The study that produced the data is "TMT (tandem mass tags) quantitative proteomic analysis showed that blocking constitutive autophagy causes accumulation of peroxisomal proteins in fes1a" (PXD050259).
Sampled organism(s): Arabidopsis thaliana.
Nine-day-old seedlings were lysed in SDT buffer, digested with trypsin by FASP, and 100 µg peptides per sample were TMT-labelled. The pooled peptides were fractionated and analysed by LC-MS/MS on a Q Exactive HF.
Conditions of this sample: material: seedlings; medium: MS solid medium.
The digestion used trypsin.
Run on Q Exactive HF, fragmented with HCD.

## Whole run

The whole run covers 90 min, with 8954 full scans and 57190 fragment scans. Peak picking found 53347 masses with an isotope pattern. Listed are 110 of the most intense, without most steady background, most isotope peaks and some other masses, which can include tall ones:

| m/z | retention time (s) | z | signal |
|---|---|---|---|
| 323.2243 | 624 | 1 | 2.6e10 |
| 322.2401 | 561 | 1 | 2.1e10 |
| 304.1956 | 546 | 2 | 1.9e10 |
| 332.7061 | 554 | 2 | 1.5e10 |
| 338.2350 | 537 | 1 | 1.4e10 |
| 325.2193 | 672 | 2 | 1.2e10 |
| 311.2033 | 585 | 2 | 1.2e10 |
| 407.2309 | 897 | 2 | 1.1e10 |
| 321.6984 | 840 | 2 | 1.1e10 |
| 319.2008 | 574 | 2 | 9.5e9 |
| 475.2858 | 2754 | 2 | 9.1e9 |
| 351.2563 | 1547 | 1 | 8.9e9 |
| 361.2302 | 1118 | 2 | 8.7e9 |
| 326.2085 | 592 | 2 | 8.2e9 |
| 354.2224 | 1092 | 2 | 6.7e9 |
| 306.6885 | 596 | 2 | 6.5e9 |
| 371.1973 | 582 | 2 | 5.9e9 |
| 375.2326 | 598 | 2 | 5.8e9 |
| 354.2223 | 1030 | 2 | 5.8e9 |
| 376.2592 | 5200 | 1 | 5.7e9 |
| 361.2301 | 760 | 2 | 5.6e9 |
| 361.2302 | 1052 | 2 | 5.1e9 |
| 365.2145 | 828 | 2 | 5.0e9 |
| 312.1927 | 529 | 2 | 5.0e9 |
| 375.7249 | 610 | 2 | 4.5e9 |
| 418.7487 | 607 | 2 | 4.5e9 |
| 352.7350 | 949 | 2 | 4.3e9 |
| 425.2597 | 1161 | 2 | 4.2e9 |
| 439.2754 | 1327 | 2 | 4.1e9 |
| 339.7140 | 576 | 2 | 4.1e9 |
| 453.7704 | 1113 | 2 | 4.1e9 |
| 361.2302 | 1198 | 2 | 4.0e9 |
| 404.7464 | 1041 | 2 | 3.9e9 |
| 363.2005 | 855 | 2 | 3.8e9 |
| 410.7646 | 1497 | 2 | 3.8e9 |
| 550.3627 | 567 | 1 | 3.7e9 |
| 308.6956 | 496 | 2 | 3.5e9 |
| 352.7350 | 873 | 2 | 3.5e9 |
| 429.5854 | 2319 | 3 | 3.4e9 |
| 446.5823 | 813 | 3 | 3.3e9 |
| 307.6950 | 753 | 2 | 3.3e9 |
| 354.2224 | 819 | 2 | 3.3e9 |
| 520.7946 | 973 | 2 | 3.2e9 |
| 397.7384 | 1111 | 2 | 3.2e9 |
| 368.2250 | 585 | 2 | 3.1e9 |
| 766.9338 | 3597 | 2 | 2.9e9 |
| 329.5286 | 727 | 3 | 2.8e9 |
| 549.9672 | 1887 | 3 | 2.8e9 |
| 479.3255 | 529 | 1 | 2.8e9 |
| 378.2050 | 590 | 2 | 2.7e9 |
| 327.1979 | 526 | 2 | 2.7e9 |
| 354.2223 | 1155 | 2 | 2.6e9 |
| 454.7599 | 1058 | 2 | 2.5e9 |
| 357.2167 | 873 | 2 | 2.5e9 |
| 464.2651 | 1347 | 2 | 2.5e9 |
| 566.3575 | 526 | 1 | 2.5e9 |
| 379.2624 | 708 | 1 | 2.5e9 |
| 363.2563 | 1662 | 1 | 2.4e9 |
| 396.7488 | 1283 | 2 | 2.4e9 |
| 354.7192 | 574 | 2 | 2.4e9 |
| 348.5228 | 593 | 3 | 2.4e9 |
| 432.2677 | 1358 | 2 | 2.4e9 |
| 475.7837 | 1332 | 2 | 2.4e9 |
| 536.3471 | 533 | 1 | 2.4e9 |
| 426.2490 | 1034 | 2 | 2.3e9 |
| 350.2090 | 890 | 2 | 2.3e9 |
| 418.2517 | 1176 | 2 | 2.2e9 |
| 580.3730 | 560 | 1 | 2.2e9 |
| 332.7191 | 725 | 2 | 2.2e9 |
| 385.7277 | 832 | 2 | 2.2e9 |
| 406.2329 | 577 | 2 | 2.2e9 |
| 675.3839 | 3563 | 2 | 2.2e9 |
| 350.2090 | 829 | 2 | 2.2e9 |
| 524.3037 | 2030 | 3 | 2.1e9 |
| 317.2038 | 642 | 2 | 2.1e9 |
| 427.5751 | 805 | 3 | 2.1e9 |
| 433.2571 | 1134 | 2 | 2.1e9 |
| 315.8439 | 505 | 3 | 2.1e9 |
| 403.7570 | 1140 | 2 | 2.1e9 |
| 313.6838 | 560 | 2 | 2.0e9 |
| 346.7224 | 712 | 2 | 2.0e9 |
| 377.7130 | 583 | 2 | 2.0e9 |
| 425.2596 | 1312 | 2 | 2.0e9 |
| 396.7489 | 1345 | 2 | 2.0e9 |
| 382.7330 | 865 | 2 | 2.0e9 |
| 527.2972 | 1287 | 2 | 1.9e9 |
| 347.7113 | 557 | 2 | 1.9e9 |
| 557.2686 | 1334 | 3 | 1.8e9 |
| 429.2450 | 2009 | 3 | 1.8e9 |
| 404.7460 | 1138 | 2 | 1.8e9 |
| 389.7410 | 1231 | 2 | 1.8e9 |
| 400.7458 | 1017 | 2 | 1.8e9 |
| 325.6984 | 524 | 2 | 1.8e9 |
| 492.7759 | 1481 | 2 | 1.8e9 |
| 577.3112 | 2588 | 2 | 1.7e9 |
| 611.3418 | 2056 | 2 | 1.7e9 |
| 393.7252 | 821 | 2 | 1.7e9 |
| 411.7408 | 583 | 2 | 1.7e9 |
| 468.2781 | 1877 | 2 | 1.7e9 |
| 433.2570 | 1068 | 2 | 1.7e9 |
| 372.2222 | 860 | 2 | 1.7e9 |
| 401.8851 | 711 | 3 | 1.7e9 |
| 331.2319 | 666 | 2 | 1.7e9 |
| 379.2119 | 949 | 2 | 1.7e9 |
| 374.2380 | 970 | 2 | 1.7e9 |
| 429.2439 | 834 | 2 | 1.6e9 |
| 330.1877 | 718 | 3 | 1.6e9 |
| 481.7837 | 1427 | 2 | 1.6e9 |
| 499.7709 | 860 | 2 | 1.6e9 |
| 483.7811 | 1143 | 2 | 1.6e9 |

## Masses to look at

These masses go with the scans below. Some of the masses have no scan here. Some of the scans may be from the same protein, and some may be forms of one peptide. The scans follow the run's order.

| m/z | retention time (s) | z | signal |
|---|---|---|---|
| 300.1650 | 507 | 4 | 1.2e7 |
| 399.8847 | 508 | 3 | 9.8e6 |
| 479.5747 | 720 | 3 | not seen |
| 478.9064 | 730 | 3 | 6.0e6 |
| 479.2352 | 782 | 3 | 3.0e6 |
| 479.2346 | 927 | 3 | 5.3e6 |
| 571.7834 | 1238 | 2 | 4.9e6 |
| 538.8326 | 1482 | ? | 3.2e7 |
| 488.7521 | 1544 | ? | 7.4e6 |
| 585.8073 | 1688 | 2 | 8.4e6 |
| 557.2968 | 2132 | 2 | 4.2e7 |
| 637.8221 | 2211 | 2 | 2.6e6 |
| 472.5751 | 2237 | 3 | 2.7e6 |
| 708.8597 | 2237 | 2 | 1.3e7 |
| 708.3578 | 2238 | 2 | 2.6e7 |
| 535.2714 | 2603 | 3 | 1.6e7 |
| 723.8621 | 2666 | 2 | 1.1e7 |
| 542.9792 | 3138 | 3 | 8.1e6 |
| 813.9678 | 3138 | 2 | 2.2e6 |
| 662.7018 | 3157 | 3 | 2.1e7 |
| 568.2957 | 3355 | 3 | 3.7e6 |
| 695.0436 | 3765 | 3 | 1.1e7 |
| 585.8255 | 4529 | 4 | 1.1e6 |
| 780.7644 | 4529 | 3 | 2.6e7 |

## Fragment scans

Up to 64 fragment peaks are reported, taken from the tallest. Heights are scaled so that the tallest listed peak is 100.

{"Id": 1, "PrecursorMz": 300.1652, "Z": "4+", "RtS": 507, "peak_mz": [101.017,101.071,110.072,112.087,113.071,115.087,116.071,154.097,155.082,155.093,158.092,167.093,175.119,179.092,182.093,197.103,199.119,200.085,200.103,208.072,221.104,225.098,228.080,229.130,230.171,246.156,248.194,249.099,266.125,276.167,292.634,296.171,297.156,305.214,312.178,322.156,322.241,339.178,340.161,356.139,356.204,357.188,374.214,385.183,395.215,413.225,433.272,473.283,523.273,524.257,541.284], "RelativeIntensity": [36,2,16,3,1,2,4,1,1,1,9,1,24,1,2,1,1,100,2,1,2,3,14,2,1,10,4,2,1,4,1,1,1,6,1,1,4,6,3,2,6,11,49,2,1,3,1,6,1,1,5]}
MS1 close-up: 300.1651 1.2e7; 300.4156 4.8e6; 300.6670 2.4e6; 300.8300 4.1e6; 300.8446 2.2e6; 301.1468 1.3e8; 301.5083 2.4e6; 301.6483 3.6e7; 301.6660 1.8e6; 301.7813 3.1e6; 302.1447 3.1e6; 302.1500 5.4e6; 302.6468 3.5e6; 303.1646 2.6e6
Labelled peaks:
175.119,y1
276.167,y2
413.225,y3
541.284,y4
433.272,b1
158.092,y1-NH3
395.215,y3-H2O
523.273,y4-H2O
524.257,y4-NH3
101.071,imm(Q)
110.072,imm(H)
112.087,imm(R-NH3)
305.214,cleaved tag
Ranked matches:
#1 [+304.2071]-QSHQHTR - near certain, 99%
From: AT2G24420 protein (At2g24420, Q9ZQ26)

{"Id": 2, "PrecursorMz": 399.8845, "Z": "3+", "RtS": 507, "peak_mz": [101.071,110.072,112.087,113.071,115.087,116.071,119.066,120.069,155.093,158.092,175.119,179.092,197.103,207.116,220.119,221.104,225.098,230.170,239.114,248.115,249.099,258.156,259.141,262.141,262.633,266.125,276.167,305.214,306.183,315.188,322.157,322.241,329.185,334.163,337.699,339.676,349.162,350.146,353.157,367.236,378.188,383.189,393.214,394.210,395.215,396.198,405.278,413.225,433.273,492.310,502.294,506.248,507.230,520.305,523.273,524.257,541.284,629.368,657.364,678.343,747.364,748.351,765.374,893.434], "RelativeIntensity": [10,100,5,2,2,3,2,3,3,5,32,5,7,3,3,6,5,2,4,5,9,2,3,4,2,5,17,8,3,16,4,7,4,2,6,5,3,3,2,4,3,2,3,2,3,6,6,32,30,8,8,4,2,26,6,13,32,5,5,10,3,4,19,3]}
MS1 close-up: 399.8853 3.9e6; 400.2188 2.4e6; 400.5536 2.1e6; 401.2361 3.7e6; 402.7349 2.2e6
Same neutral mass as scan 1, in a different charge state and at about the same time. The peaks in common include that scan's b1, y1, y2, y3 and y4.
Labelled peaks:
175.119,y1
276.167,y2
413.225,y3
207.116,y3(2+)
541.284,y4
678.343,y5
339.676,y5(2+)
765.374,y6
383.189,y6(2+)
433.273,b1
520.305,b2
657.364,b3
329.185,b3(2+)
393.214,b4(2+)
158.092,y1-NH3
258.156,y2-H2O
259.141,y2-NH3
395.215,y3-H2O
396.198,y3-NH3
523.273,y4-H2O
524.257,y4-NH3
262.141,y4-H2O(2+)
262.633,y4-NH3(2+)
747.364,y6-H2O
748.351,y6-NH3
502.294,b2-H2O
405.278,a1
492.310,a2
629.368,a3
394.210,parent-NH3(3+)
197.103,int(SH-CO)
221.104,int(HT-H2O)
225.098,int(SH)
239.114,int(HT)
266.125,int(HQ)
353.157,int(SHQ)
101.071,imm(Q)
110.072,imm(H)
112.087,imm(R-NH3)
305.214,cleaved tag
Ranked matches:
#1 [+304.2071]-QSHQHTR - near certain, 99%
From: AT2G24420 protein (At2g24420, Q9ZQ26)

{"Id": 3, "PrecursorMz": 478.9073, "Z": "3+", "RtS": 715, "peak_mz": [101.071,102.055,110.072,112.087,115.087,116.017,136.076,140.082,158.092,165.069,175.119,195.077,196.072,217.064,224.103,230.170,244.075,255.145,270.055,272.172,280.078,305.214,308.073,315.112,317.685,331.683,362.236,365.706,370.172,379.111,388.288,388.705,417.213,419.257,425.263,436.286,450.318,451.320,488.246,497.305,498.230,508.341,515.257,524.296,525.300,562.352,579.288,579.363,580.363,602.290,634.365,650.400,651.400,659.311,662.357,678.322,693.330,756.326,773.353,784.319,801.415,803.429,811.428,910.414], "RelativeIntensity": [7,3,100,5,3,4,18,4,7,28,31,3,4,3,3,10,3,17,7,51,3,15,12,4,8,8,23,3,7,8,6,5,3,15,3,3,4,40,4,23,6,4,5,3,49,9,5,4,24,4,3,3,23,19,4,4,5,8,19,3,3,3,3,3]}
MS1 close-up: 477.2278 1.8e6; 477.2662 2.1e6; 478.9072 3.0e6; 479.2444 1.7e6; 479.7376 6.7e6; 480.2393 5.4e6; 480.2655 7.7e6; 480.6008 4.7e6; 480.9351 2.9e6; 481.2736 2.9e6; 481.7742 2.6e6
Labelled peaks:
175.119,y1
272.172,y2
488.246,y4
602.290,y5
659.311,y6
773.353,y7
910.414,y8
362.236,b1
525.300,b2
662.357,b3
331.683,b3(2+)
388.705,b4(2+)
417.213,b5(2+)
158.092,y1-NH3
255.145,y2-NH3
756.326,y7-NH3
497.305,a2
634.365,a3
102.055,imm(E)
110.072,imm(H)
112.087,imm(R-NH3)
136.076,imm(Y)
305.214,cleaved tag
Ranked matches:
#1 [+304.2071]-GYHNGNSEPR - near certain, 99%
From: Lactoylglutathione lyase (At1g08110, Q8H0V3)

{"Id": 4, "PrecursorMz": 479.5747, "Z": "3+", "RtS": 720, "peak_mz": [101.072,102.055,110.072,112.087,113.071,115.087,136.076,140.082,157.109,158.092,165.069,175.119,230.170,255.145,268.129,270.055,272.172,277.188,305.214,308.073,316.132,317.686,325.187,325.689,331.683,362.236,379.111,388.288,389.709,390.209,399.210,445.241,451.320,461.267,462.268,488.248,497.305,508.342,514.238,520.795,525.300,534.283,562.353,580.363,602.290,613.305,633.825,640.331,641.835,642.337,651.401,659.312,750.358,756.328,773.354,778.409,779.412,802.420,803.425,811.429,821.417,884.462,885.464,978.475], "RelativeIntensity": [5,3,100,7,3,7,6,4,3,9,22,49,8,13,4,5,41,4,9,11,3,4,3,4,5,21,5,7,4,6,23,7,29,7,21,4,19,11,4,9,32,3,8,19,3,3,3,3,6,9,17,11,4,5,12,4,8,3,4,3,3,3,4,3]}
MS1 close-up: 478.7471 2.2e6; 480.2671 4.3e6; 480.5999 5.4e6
Labelled peaks:
175.119,y1
272.172,y2
488.248,y4
602.290,y5
659.312,y6
773.354,y7
362.236,b1
525.300,b2
331.683,b3(2+)
157.109,y1-H2O
158.092,y1-NH3
255.145,y2-NH3
756.328,y7-NH3
497.305,a2
102.055,imm(E)
110.072,imm(H)
112.087,imm(R-NH3)
136.076,imm(Y)
305.214,cleaved tag
Ranked matches:
#1 [+304.2071]-GYHNGNSEPR with an M+2 precursor - near certain, 99%
From: Lactoylglutathione lyase (At1g08110, Q8H0V3)

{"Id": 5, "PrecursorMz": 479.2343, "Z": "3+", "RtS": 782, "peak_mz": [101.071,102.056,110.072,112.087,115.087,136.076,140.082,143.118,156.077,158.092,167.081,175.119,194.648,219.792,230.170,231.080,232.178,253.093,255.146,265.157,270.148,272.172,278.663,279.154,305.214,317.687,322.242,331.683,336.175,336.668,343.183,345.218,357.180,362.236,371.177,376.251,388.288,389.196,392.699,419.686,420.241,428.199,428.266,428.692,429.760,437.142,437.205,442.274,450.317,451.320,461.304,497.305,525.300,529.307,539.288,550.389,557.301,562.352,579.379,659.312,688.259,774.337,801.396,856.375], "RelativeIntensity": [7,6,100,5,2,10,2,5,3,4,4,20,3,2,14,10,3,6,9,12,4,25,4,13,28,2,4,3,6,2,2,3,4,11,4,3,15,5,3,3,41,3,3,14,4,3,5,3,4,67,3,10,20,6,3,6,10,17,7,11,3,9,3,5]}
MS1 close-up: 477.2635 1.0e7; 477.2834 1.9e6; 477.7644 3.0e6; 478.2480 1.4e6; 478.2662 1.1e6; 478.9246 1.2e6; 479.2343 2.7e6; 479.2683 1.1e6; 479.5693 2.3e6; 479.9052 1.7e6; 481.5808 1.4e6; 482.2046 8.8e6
Compared with scan 3, this peptide measures about 0.98 Da heavier. Recurring here: scan 3's b1, b2, b3(2+), y1, y2 and y6. Shifted by that mass, divided by the ion's charge: scan 3's b4(2+) to 389.196, y7 to 774.337.
Labelled peaks:
175.119,y1
272.172,y2
659.312,y6
774.337,y7
362.236,b1
525.300,b2
331.683,b3(2+)
389.196,b4(2+)
158.092,y1-NH3
255.146,y2-NH3
497.305,a2
102.056,imm(E)
110.072,imm(H)
112.087,imm(R-NH3)
136.076,imm(Y)
305.214,cleaved tag
Ranked matches:
#1 [+304.2071]-GYHN[+0.9840]GNSEPR - near certain, 99%
From: Lactoylglutathione lyase (At1g08110, Q8H0V3)

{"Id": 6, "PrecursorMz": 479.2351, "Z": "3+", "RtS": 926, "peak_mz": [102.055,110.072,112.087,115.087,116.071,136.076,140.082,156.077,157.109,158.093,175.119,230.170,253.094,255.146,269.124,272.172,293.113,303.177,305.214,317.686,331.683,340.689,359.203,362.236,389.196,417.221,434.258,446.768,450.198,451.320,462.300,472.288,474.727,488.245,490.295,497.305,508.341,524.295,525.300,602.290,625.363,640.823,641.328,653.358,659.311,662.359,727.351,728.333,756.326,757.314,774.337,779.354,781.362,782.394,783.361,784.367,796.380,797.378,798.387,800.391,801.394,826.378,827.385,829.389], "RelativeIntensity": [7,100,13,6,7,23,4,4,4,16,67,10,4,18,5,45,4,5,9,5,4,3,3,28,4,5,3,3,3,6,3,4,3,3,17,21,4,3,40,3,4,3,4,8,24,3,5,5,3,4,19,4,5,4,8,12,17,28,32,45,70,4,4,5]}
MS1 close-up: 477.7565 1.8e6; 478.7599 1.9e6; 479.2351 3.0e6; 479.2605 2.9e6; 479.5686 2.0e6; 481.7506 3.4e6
Same precursor as scan 5, but 2 min later. Recurring here: scan 5's b1, b2, b3(2+), b4(2+), y1, y2, y6 and y7.
Labelled peaks:
175.119,y1
272.172,y2
488.245,y4
602.290,y5
659.311,y6
774.337,y7
362.236,b1
525.300,b2
662.359,b3
331.683,b3(2+)
389.196,b4(2+)
474.727,b6(2+)
157.109,y1-H2O
158.093,y1-NH3
255.146,y2-NH3
756.326,y7-H2O
757.314,y7-NH3
497.305,a2
253.094,int(HN[+0.9840])
102.055,imm(E)
110.072,imm(H)
112.087,imm(R-NH3)
136.076,imm(Y)
305.214,cleaved tag
Ranked matches:
#1 [+304.2071]-GYHN[+0.9840]GNSEPR - near certain, 99%
From: Lactoylglutathione lyase (At1g08110, Q8H0V3)

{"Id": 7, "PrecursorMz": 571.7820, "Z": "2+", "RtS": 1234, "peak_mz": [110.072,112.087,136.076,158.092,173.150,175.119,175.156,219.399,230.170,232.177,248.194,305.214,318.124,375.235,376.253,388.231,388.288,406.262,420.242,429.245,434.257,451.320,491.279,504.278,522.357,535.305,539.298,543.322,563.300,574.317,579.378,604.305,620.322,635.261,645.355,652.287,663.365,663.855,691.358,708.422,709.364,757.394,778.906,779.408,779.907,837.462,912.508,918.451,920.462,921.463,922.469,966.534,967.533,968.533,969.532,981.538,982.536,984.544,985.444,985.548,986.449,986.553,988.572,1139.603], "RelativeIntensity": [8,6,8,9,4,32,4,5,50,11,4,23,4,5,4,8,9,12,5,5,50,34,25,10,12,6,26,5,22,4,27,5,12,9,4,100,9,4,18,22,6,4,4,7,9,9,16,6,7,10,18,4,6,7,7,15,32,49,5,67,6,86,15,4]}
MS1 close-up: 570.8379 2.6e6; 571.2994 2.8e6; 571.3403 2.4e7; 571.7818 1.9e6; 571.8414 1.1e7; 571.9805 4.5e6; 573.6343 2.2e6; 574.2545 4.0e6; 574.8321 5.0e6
Labelled peaks:
175.119,y1
652.287,y5
376.253,b1
491.279,b2
645.355,b4
158.092,y1-NH3
318.124,y2-NH3
635.261,y5-NH3
112.087,imm(R-NH3)
136.076,imm(Y)
305.214,cleaved tag
Ranked matches:
#1 [+304.2071]-ADPGYC[+57.0215]R - very likely, 85%
From: Nuclear pore complex protein NUP98A (NUP98A, Q8RY25)

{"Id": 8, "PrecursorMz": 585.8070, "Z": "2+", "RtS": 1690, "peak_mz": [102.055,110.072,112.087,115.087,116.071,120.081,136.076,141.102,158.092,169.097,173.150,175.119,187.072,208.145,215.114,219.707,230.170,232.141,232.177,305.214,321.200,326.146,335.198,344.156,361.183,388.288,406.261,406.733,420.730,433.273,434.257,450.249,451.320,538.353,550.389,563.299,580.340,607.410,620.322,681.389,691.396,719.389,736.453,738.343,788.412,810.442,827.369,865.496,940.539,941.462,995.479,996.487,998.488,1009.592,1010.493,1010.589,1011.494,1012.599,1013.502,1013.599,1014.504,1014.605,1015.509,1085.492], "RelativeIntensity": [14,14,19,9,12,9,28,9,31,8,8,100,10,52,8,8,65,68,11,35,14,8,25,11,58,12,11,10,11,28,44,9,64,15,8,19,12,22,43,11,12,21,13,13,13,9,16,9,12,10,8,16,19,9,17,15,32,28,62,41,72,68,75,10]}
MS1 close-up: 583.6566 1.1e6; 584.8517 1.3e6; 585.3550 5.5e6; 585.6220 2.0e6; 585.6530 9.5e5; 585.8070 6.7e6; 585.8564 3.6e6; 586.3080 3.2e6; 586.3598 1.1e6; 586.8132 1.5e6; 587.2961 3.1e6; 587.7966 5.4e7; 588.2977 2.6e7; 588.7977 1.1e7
Labelled peaks:
175.119,y1
361.183,y3
738.343,y6
433.273,b1
580.340,b2
681.389,b3
996.487,b6
158.092,y1-NH3
344.156,y3-NH3
102.055,imm(E)
112.087,imm(R-NH3)
120.081,imm(F)
305.214,cleaved tag
Ranked matches:
#1 [+304.2071]-QFTEGER - very likely, 95%
From: Nuclear pore complex protein NUP98A (NUP98A, Q8RY25)

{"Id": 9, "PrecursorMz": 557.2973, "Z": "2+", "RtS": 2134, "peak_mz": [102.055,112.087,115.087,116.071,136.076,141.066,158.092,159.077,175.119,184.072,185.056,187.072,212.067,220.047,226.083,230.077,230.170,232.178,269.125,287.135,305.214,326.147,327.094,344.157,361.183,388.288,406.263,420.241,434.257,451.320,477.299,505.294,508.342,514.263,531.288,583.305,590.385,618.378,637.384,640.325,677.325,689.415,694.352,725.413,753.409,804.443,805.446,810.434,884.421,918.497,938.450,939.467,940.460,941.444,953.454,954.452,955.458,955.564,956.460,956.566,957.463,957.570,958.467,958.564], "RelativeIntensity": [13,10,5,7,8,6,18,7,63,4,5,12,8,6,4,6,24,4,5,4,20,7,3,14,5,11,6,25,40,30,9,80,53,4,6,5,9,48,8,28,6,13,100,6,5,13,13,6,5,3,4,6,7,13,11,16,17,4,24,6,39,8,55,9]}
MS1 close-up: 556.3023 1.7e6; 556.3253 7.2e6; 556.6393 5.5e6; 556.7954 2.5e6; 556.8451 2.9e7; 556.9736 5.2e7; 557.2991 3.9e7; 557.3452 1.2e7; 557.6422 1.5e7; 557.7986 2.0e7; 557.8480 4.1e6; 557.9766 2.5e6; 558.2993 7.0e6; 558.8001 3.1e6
Labelled peaks:
175.119,y1
361.183,y3
531.288,y5
694.352,y6
420.241,b1
583.305,b2
640.325,b3
753.409,b4
810.434,b5
939.467,b6
158.092,y1-NH3
287.135,y2-NH3
344.157,y3-NH3
514.263,y5-NH3
677.325,y6-NH3
725.413,a4
102.055,imm(E)
112.087,imm(R-NH3)
136.076,imm(Y)
305.214,cleaved tag
Ranked matches:
#1 [+304.2071]-DYGIGER - near certain, 99%
From: ATPase 1, plasma membrane-type (AHA1, P20649)
Probable co-eluting peptide: [+304.2071]-EALADNNEGK[+304.2071]/3 at m/z 556.97, with y1 451.320, b2 505.294, y2 508.342, b3 618.378, y3 637.384, b4 689.415, b5 804.443

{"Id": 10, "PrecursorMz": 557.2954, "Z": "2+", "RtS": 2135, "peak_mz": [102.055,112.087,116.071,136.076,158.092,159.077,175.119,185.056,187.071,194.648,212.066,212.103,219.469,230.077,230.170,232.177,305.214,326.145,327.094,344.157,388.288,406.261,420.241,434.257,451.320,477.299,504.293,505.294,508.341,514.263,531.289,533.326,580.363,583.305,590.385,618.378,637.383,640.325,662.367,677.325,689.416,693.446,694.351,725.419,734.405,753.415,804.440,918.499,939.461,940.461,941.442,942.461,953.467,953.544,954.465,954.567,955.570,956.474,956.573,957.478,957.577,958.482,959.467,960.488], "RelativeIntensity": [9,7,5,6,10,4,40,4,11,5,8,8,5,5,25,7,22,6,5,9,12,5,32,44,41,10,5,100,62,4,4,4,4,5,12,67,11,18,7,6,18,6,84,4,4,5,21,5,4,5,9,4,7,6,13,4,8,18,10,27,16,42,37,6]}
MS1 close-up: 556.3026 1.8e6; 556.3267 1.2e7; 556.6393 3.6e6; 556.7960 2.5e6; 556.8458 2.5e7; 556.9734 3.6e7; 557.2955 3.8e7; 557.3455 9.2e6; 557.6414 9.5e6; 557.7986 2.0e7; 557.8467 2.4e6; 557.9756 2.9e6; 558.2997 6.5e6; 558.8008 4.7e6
Same precursor as scan 9 and at about the same time. Recurring here: that scan's b1, b2, b3, b4, y1, y5 and y6.
Labelled peaks:
175.119,y1
531.289,y5
694.351,y6
420.241,b1
583.305,b2
640.325,b3
753.415,b4
158.092,y1-NH3
344.157,y3-NH3
514.263,y5-NH3
677.325,y6-NH3
725.419,a4
102.055,imm(E)
112.087,imm(R-NH3)
136.076,imm(Y)
305.214,cleaved tag
Ranked matches:
#1 [+304.2071]-DYGIGER - near certain, 98%
From: ATPase 1, plasma membrane-type (AHA1, P20649)
Probable co-eluting peptide: [+304.2071]-EALADNNEGK[+304.2071]/3 at m/z 556.97, with y1 451.320, b2 505.294, y2 508.341, b3 618.378, y3 637.383, b4 689.416, b5 804.440

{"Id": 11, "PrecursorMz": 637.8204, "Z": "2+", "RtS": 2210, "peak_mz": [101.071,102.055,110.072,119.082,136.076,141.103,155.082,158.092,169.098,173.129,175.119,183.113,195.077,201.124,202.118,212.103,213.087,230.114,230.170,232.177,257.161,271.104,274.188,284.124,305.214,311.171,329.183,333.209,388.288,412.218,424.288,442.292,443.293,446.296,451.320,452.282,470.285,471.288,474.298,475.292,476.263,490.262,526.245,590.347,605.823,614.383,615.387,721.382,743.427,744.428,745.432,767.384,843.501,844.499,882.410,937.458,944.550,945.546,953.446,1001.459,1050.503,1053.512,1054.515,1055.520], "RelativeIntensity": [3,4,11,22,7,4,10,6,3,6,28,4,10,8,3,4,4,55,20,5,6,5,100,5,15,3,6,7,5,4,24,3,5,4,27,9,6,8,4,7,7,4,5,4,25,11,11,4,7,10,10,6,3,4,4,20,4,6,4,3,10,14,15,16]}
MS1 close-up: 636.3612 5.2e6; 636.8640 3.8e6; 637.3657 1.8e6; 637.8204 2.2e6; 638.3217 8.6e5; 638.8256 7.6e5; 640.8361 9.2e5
Labelled peaks:
175.119,y1
274.188,y2
490.262,y4
452.282,b1
1001.459,b6
158.092,y1-NH3
257.161,y2-NH3
721.382,b4-CH4SO
937.458,b6-CH4SO
424.288,a1
605.823,parent-CH4SO(2+)
102.055,imm(E)
305.214,cleaved tag
Ranked matches:
#1 [+304.2071]-FM[+15.9949]GETDVR - very likely, 95%
From: Nuclear pore complex protein NUP98A (NUP98A, Q8RY25)

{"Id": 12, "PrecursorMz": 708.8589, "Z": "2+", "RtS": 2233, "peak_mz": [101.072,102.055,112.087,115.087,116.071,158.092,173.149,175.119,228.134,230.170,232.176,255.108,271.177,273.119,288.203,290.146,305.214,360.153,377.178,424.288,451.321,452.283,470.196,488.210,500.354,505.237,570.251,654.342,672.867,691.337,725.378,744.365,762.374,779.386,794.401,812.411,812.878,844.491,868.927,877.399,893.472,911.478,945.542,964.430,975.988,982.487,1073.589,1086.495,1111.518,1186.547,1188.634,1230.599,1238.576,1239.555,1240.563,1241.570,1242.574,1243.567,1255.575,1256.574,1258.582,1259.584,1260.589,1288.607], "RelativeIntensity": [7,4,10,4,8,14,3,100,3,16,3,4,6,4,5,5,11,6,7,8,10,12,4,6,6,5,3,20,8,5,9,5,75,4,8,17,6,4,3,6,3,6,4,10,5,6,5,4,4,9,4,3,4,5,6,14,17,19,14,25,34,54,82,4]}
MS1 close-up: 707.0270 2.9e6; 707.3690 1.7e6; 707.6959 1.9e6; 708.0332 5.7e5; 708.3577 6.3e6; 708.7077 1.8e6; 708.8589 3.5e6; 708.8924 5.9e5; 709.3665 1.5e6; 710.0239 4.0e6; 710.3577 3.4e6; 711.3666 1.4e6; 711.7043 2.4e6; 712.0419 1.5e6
Labelled peaks:
175.119,y1
290.146,y2
377.178,y3
505.237,y4
691.337,y6
762.374,y7
877.399,y8
964.430,y9
452.283,b1
654.342,b3
725.378,b4
812.411,b5
911.478,b6
158.092,y1-NH3
273.119,y2-NH3
360.153,y3-NH3
488.210,y4-NH3
744.365,y7-H2O
794.401,b5-H2O
893.472,b6-H2O
424.288,a1
228.134,int(VQ)
101.072,imm(Q)
112.087,imm(R-NH3)
305.214,cleaved tag
Ranked matches:
#1 [+304.2071]-FSDASVQSDR with an M+1 precursor - near certain, 99%
From: Heat shock 70 kDa protein 2 (HSP70-2, P22954)

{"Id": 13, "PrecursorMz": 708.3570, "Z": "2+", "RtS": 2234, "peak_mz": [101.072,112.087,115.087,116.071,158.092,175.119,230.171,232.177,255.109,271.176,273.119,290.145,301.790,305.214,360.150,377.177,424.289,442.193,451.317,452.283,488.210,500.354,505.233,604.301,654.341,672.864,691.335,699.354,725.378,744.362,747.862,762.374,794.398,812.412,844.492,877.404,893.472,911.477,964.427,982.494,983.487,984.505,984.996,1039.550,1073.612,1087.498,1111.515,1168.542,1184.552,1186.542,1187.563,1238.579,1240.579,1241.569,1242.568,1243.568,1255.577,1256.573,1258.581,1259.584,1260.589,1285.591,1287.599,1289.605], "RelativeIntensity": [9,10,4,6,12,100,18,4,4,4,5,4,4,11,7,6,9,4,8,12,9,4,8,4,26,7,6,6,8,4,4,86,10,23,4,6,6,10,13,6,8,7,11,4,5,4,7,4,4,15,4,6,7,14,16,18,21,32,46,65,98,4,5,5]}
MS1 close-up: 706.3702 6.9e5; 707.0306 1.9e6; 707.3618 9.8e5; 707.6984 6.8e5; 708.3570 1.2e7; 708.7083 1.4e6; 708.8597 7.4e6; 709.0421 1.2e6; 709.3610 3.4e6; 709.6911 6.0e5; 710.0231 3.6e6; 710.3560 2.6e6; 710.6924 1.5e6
Labelled peaks:
175.119,y1
290.145,y2
377.177,y3
505.233,y4
604.301,y5
691.335,y6
762.374,y7
877.404,y8
964.427,y9
452.283,b1
654.341,b3
725.378,b4
812.412,b5
911.477,b6
1039.550,b7
158.092,y1-NH3
273.119,y2-NH3
360.150,y3-NH3
488.210,y4-NH3
744.362,y7-H2O
794.398,b5-H2O
893.472,b6-H2O
424.289,a1
699.354,parent-H2O(2+)
101.072,imm(Q)
112.087,imm(R-NH3)
305.214,cleaved tag
Ranked matches:
#1 [+304.2071]-FSDASVQSDR - near certain, 99%
From: Heat shock 70 kDa protein 2 (HSP70-2, P22954)

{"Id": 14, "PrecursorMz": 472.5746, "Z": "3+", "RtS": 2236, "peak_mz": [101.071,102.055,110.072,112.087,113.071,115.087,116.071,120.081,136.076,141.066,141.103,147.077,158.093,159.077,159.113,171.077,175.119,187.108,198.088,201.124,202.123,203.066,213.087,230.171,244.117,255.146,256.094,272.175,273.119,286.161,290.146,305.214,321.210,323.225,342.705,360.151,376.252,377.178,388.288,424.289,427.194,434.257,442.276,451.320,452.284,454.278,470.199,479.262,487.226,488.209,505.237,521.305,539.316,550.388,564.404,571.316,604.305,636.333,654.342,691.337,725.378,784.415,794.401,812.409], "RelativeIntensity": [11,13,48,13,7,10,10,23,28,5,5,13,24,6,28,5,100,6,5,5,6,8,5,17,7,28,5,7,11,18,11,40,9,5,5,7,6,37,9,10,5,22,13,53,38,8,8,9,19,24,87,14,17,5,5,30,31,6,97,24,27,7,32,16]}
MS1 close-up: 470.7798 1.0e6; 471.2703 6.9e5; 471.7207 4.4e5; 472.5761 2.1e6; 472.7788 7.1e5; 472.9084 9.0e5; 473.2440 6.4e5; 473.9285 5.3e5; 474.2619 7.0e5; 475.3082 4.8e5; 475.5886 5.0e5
The same neutral mass as scan 13, at another charge and at about the same time. Recurring here: scan 13's b4, b5, y1, y2, y3, y4, y5 and y6.
Labelled peaks:
175.119,y1
290.146,y2
377.178,y3
505.237,y4
604.305,y5
691.337,y6
452.284,b1
539.316,b2
654.342,b3
725.378,b4
812.409,b5
158.093,y1-NH3
273.119,y2-NH3
360.151,y3-NH3
487.226,y4-H2O
488.209,y4-NH3
244.117,y4-H2O(2+)
521.305,b2-H2O
636.333,b3-H2O
794.401,b5-H2O
424.289,a1
784.415,a5
141.066,int(AS-H2O)
159.077,int(AS)
159.113,int(SV-CO)
187.108,int(SV)
203.066,int(SD)
101.071,imm(Q)
112.087,imm(R-NH3)
120.081,imm(F)
305.214,cleaved tag
Ranked matches:
#1 [+304.2071]-FSDASVQSDR - near certain, 99%
From: Heat shock 70 kDa protein 2 (HSP70-2, P22954)

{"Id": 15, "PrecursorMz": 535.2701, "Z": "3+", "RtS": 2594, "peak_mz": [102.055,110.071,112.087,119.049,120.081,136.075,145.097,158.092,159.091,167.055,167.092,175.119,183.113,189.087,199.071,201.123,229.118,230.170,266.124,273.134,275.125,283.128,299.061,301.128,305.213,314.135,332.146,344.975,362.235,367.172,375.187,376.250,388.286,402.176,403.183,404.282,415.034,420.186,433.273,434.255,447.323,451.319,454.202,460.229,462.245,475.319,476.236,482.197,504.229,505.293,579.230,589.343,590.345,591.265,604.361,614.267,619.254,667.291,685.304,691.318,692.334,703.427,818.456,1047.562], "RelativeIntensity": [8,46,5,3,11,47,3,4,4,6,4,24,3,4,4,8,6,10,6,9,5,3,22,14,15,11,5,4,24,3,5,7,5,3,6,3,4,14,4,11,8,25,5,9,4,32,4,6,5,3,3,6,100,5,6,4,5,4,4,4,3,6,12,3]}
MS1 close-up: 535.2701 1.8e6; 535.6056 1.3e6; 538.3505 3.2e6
Labelled peaks:
283.128,y2
420.186,y3
614.267,y5
685.304,y6
362.235,b1
475.319,b2
590.345,b3
703.427,b4
818.456,b5
1047.562,b8
102.055,y1-H2O
402.176,y3-H2O
667.291,y6-H2O
447.323,a2
201.123,int(LD-CO)
229.118,int(LD)
266.124,int(AGH)
273.134,int(HY-CO)
275.125,int(HH)
301.128,int(HY)
332.146,int(GHH)
367.172,int(TAGH)
403.183,int(AGHH)
110.071,imm(H)
136.075,imm(Y)
305.213,cleaved tag
Ranked matches:
#1 [+304.2071]-GLDIDTAGHHYT - near certain, 99%
From: ATPase 1, plasma membrane-type (AHA1, P20649)

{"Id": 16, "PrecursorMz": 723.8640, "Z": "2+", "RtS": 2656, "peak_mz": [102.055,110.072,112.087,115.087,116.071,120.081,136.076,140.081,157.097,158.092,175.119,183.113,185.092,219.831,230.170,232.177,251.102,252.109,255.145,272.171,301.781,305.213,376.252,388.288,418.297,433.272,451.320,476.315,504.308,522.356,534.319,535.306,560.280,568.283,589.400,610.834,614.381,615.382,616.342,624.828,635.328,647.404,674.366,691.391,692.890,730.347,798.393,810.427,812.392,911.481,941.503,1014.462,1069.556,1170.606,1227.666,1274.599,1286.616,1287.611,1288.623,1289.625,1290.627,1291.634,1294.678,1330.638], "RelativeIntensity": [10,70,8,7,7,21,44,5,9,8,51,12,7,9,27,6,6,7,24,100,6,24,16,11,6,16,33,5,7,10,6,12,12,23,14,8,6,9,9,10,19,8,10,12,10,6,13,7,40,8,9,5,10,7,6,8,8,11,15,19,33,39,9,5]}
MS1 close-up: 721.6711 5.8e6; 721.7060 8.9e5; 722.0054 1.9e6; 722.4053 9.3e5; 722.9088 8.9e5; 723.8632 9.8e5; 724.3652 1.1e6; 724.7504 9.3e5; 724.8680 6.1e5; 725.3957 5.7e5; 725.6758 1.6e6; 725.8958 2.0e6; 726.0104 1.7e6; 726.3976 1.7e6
Labelled peaks:
175.119,y1
272.171,y2
812.392,y6
433.272,b1
635.328,b3
798.393,b4
158.092,y1-NH3
255.145,y2-NH3
102.055,imm(E)
112.087,imm(R-NH3)
120.081,imm(F)
136.076,imm(Y)
305.213,cleaved tag
Ranked matches:
#1 [+304.2071]-QSDYFTEPR - near certain, 99%
From: Nuclear pore complex protein NUP98A (NUP98A, Q8RY25)

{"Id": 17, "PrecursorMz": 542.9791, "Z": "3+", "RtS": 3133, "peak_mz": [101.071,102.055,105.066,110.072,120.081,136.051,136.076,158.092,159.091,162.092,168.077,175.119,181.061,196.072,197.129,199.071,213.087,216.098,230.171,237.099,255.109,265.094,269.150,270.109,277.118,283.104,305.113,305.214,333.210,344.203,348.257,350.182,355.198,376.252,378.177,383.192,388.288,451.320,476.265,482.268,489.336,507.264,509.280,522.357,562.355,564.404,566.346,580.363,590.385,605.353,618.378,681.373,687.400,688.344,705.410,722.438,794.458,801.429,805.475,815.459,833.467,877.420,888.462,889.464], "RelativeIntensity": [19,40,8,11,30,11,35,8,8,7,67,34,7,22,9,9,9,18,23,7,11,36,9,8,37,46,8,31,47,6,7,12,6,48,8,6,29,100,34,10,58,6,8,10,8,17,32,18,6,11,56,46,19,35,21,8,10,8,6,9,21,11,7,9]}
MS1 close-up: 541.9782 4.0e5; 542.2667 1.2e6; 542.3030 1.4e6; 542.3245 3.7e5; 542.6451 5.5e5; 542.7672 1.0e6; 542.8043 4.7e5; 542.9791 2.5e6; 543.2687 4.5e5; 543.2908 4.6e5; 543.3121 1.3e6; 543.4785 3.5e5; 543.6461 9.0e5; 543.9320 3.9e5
Labelled peaks:
451.320,y1
566.346,y2
681.373,y3
794.458,y4
376.252,b1
489.336,b2
618.378,b3
705.410,b4
833.467,b5
687.400,b4-H2O
815.459,b5-H2O
348.257,a1
590.385,a3
805.475,a5
101.071,imm(Q)
102.055,imm(E)
305.214,cleaved tag
Ranked matches:
#1 [+304.2071]-ALESQIDDK[+304.2071] - near certain, 99%
From: AT2G24420 protein (At2g24420, Q9ZQ26)

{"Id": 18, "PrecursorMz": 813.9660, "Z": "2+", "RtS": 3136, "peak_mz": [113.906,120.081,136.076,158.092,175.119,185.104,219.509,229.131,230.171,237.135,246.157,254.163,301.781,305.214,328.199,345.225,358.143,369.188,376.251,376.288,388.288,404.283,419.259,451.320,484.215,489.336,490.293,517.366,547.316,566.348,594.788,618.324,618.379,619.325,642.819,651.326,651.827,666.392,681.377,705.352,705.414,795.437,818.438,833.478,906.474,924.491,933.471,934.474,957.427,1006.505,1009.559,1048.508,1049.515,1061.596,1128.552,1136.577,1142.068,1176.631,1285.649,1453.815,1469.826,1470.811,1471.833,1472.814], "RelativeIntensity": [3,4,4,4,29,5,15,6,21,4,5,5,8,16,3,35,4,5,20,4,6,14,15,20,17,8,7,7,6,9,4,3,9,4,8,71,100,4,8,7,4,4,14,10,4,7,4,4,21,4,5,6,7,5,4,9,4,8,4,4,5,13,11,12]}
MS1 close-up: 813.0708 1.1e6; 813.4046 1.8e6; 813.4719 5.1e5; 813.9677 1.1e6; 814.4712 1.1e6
Same neutral mass as scan 17, at another charge and at about the same time. Recurring here: that scan's b1, b2, b3, b4, b5, y1, y2 and y3.
Labelled peaks:
451.320,y1
566.348,y2
681.377,y3
1009.559,y6
376.251,b1
489.336,b2
618.379,b3
705.414,b4
833.478,b5
1061.596,b7
305.214,cleaved tag
Ranked matches:
#1 [+304.2071]-ALESQIDDK[+304.2071] - very likely, 90%
From: AT2G24420 protein (At2g24420, Q9ZQ26)

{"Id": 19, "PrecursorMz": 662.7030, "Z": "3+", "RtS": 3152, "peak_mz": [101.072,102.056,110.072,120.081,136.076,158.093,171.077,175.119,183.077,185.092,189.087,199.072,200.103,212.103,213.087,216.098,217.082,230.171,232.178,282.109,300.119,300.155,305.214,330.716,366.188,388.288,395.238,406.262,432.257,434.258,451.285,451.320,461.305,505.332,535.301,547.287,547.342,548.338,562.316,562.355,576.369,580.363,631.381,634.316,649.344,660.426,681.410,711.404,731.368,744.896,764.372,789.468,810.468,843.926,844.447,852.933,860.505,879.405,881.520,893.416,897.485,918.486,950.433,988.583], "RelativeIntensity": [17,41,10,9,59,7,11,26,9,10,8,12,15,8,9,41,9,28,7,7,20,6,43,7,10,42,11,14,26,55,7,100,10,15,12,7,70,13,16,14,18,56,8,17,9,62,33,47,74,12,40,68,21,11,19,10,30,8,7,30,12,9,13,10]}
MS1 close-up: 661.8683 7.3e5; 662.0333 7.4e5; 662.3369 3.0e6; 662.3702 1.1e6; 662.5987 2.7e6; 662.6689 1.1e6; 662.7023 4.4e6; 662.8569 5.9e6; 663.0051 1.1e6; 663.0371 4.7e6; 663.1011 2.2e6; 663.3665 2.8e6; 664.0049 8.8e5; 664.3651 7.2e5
Labelled peaks:
451.320,y1
580.363,y2
681.410,y3
897.485,y5
434.258,b1
547.342,b2
660.426,b3
789.468,b4
860.505,b5
562.355,y2-H2O
406.262,a1
101.072,imm(Q)
102.056,imm(E)
305.214,cleaved tag
Ranked matches:
#1 [+304.2071]-ELIEAQTSETEK[+304.2071] - near certain, 99%
From: AT2G24420 protein (At2g24420, Q9ZQ26)

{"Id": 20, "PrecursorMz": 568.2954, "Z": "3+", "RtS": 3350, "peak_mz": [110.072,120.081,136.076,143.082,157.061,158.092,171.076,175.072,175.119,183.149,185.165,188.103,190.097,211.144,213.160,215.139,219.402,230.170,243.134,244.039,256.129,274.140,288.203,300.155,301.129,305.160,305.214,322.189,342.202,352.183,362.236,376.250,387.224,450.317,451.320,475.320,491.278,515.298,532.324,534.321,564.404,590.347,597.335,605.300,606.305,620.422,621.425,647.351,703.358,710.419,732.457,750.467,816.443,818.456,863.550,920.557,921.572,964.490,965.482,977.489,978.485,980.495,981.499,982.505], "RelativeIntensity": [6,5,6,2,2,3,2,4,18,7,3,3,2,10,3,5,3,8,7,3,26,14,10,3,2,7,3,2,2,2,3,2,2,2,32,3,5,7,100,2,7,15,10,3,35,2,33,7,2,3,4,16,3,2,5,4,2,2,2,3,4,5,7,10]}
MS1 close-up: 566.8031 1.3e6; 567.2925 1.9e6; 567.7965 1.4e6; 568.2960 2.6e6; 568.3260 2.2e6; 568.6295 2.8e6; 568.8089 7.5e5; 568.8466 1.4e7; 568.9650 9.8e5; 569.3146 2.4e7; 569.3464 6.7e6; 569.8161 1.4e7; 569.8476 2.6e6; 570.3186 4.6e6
Against scan 15, this peptide measures about 99.08 Da heavier. The peaks in common include scan 15's b1, b2, b3 and b5.
Labelled peaks:
362.236,b1
475.320,b2
590.347,b3
818.456,b5
110.072,imm(H)
136.076,imm(Y)
305.214,cleaved tag
Ranked matches:
#1 [+304.2071]-GLDIDTAGHHYTV - very likely, 90%
From: ATPase 1, plasma membrane-type (AHA1, P20649)

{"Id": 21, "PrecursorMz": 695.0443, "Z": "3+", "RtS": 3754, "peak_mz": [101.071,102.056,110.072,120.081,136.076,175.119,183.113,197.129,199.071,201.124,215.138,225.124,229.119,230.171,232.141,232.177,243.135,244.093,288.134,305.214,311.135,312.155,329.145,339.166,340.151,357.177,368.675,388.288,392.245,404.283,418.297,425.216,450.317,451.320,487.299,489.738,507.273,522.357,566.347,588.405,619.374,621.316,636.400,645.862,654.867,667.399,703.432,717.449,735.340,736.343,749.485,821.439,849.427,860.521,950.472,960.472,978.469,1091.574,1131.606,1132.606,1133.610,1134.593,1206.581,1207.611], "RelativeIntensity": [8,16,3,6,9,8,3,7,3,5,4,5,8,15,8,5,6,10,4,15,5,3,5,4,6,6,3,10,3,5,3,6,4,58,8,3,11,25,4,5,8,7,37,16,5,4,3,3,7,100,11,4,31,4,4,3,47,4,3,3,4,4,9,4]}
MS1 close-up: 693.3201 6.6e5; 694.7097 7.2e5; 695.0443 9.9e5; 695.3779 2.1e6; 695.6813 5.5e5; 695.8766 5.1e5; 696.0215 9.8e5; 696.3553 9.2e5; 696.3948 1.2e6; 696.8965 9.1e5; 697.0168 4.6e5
Labelled peaks:
451.320,y1
522.357,y2
636.400,y3
749.485,y4
392.245,b1
507.273,b2
621.316,b4
736.343,b5
849.427,b6
978.469,b7
1206.581,b9
619.374,y3-NH3
860.521,y5-NH3
950.472,a7
201.124,int(DI-CO)
215.138,int(IE-CO)
225.124,int(IE-H2O)
229.119,int(DI)
243.135,int(IE)
244.093,int(DQ)
357.177,int(LDQ)
101.071,imm(Q)
102.056,imm(E)
305.214,cleaved tag
Ranked matches:
#1 [+304.2071]-SDGGDIELDQLNAK[+304.2071] - near certain, 99%
From: AT2G24420 protein (At2g24420, Q9ZQ26)

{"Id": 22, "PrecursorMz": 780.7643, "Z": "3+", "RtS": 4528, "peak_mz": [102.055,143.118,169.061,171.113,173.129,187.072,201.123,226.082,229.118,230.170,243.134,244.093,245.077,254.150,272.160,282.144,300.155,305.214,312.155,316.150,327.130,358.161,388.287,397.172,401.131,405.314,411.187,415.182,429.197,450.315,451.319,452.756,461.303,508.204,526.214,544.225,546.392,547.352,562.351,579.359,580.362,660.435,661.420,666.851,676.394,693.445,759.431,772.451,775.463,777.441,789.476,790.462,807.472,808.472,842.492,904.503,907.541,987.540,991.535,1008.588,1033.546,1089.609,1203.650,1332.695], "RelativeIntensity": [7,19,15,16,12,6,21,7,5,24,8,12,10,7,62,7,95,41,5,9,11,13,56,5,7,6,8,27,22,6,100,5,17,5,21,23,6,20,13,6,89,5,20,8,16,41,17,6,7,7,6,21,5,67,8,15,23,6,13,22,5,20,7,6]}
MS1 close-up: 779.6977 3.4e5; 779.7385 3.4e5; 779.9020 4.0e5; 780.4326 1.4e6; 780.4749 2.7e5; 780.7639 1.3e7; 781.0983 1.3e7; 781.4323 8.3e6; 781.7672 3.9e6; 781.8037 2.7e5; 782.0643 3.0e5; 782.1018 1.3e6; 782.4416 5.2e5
Labelled peaks:
451.319,y1
580.362,y2
693.445,y3
808.472,y4
907.541,y5
1008.588,y6
842.492,y9(2+)
187.072,b2
300.155,b3
429.197,b4
544.225,b5
1089.609,b7
1203.650,b8
1332.695,b9
666.851,b9(2+)
562.351,y2-H2O
790.462,y4-H2O
169.061,b2-H2O
282.144,b3-H2O
411.187,b4-H2O
526.214,b5-H2O
102.055,a1
272.160,a3
143.118,int(GL-CO)
171.113,int(GL)
173.129,int(TV-CO)
201.123,int(TV)
226.082,int(NE-H2O)
229.118,int(DI)
243.134,int(LE)
244.093,int(NE)
245.077,int(ED)
316.150,int(TVD)
358.161,int(LED)
415.182,int(GLED)
546.392,int(IK[+304.2071])
547.352,int(K[+304.2071]N)
660.435,int(IK[+304.2071]N)
661.420,int(DIK[+304.2071])
676.394,int(K[+304.2071]NE)
775.463,int(DIK[+304.2071]N)
777.441,int(K[+304.2071]NET)
789.476,int(IK[+304.2071]NE)
305.214,cleaved tag
Ranked matches:
#1 [+42.0106]-SGLEDIK[+304.2071]NETVDLEK[+304.2071] - near certain, 99%
From: ATPase 1, plasma membrane-type (AHA1, P20649)

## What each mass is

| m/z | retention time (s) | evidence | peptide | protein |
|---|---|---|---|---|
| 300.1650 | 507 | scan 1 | [+304.2071]-QSHQHTR | AT2G24420 protein (Q9ZQ26) |
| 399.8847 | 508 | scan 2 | [+304.2071]-QSHQHTR | AT2G24420 protein (Q9ZQ26) |
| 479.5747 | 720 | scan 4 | [+304.2071]-GYHNGNSEPR with an M+2 precursor | At1g08110 |
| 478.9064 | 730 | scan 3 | [+304.2071]-GYHNGNSEPR | At1g08110 |
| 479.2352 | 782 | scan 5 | [+304.2071]-GYHN[+0.9840]GNSEPR | At1g08110 |
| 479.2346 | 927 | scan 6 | [+304.2071]-GYHN[+0.9840]GNSEPR | At1g08110 |
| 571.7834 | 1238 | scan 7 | [+304.2071]-ADPGYC[+57.0215]R | NUP98A |
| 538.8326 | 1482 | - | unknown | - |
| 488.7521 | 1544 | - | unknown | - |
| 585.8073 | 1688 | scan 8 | [+304.2071]-QFTEGER | NUP98A |
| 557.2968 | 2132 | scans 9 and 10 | [+304.2071]-DYGIGER | AHA1 |
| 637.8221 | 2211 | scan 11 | [+304.2071]-FM[+15.9949]GETDVR | NUP98A |
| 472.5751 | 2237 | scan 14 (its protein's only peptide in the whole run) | [+304.2071]-FSDASVQSDR | HSP70-2 (rests on one peptide) |
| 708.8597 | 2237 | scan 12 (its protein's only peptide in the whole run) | [+304.2071]-FSDASVQSDR with an M+1 precursor | HSP70-2 (rests on one peptide) |
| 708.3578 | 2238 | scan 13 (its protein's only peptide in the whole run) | [+304.2071]-FSDASVQSDR | HSP70-2 (rests on one peptide) |
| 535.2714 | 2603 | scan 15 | [+304.2071]-GLDIDTAGHHYT | AHA1 |
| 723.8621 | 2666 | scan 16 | [+304.2071]-QSDYFTEPR | NUP98A |
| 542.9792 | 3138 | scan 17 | [+304.2071]-ALESQIDDK[+304.2071] | AT2G24420 protein (Q9ZQ26) |
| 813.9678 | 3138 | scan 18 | [+304.2071]-ALESQIDDK[+304.2071] | AT2G24420 protein (Q9ZQ26) |
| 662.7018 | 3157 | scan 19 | [+304.2071]-ELIEAQTSETEK[+304.2071] | AT2G24420 protein (Q9ZQ26) |
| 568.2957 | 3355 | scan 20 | [+304.2071]-GLDIDTAGHHYTV | AHA1 |
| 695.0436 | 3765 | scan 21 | [+304.2071]-SDGGDIELDQLNAK[+304.2071] | AT2G24420 protein (Q9ZQ26) |
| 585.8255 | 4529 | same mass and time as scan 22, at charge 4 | [+42.0106]-SGLEDIK[+304.2071]NETVDLEK[+304.2071] | AHA1 |
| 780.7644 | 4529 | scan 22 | [+42.0106]-SGLEDIK[+304.2071]NETVDLEK[+304.2071] | AHA1 |

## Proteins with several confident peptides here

- Scans 1, 2, 17, 18, 19 and 21: 4 peptides of AT2G24420 protein (At2g24420, Q9ZQ26). These scans cover residues 39-52, 55-63, 139-150 and 424-430 of its 440 residues.
- Scans 7, 8, 11 and 16: 4 peptides of Nuclear pore complex protein NUP98A (NUP98A, Q8RY25). These scans cover residues 885-893, 903-909, 926-933 and 985-991 of its 1041 residues.
- Scans 9, 10, 15, 20 and 22: 4 peptides of ATPase 1, plasma membrane-type (AHA1, P20649). These scans cover residues 2-16, 865-871 and 937-949 of its 949 residues.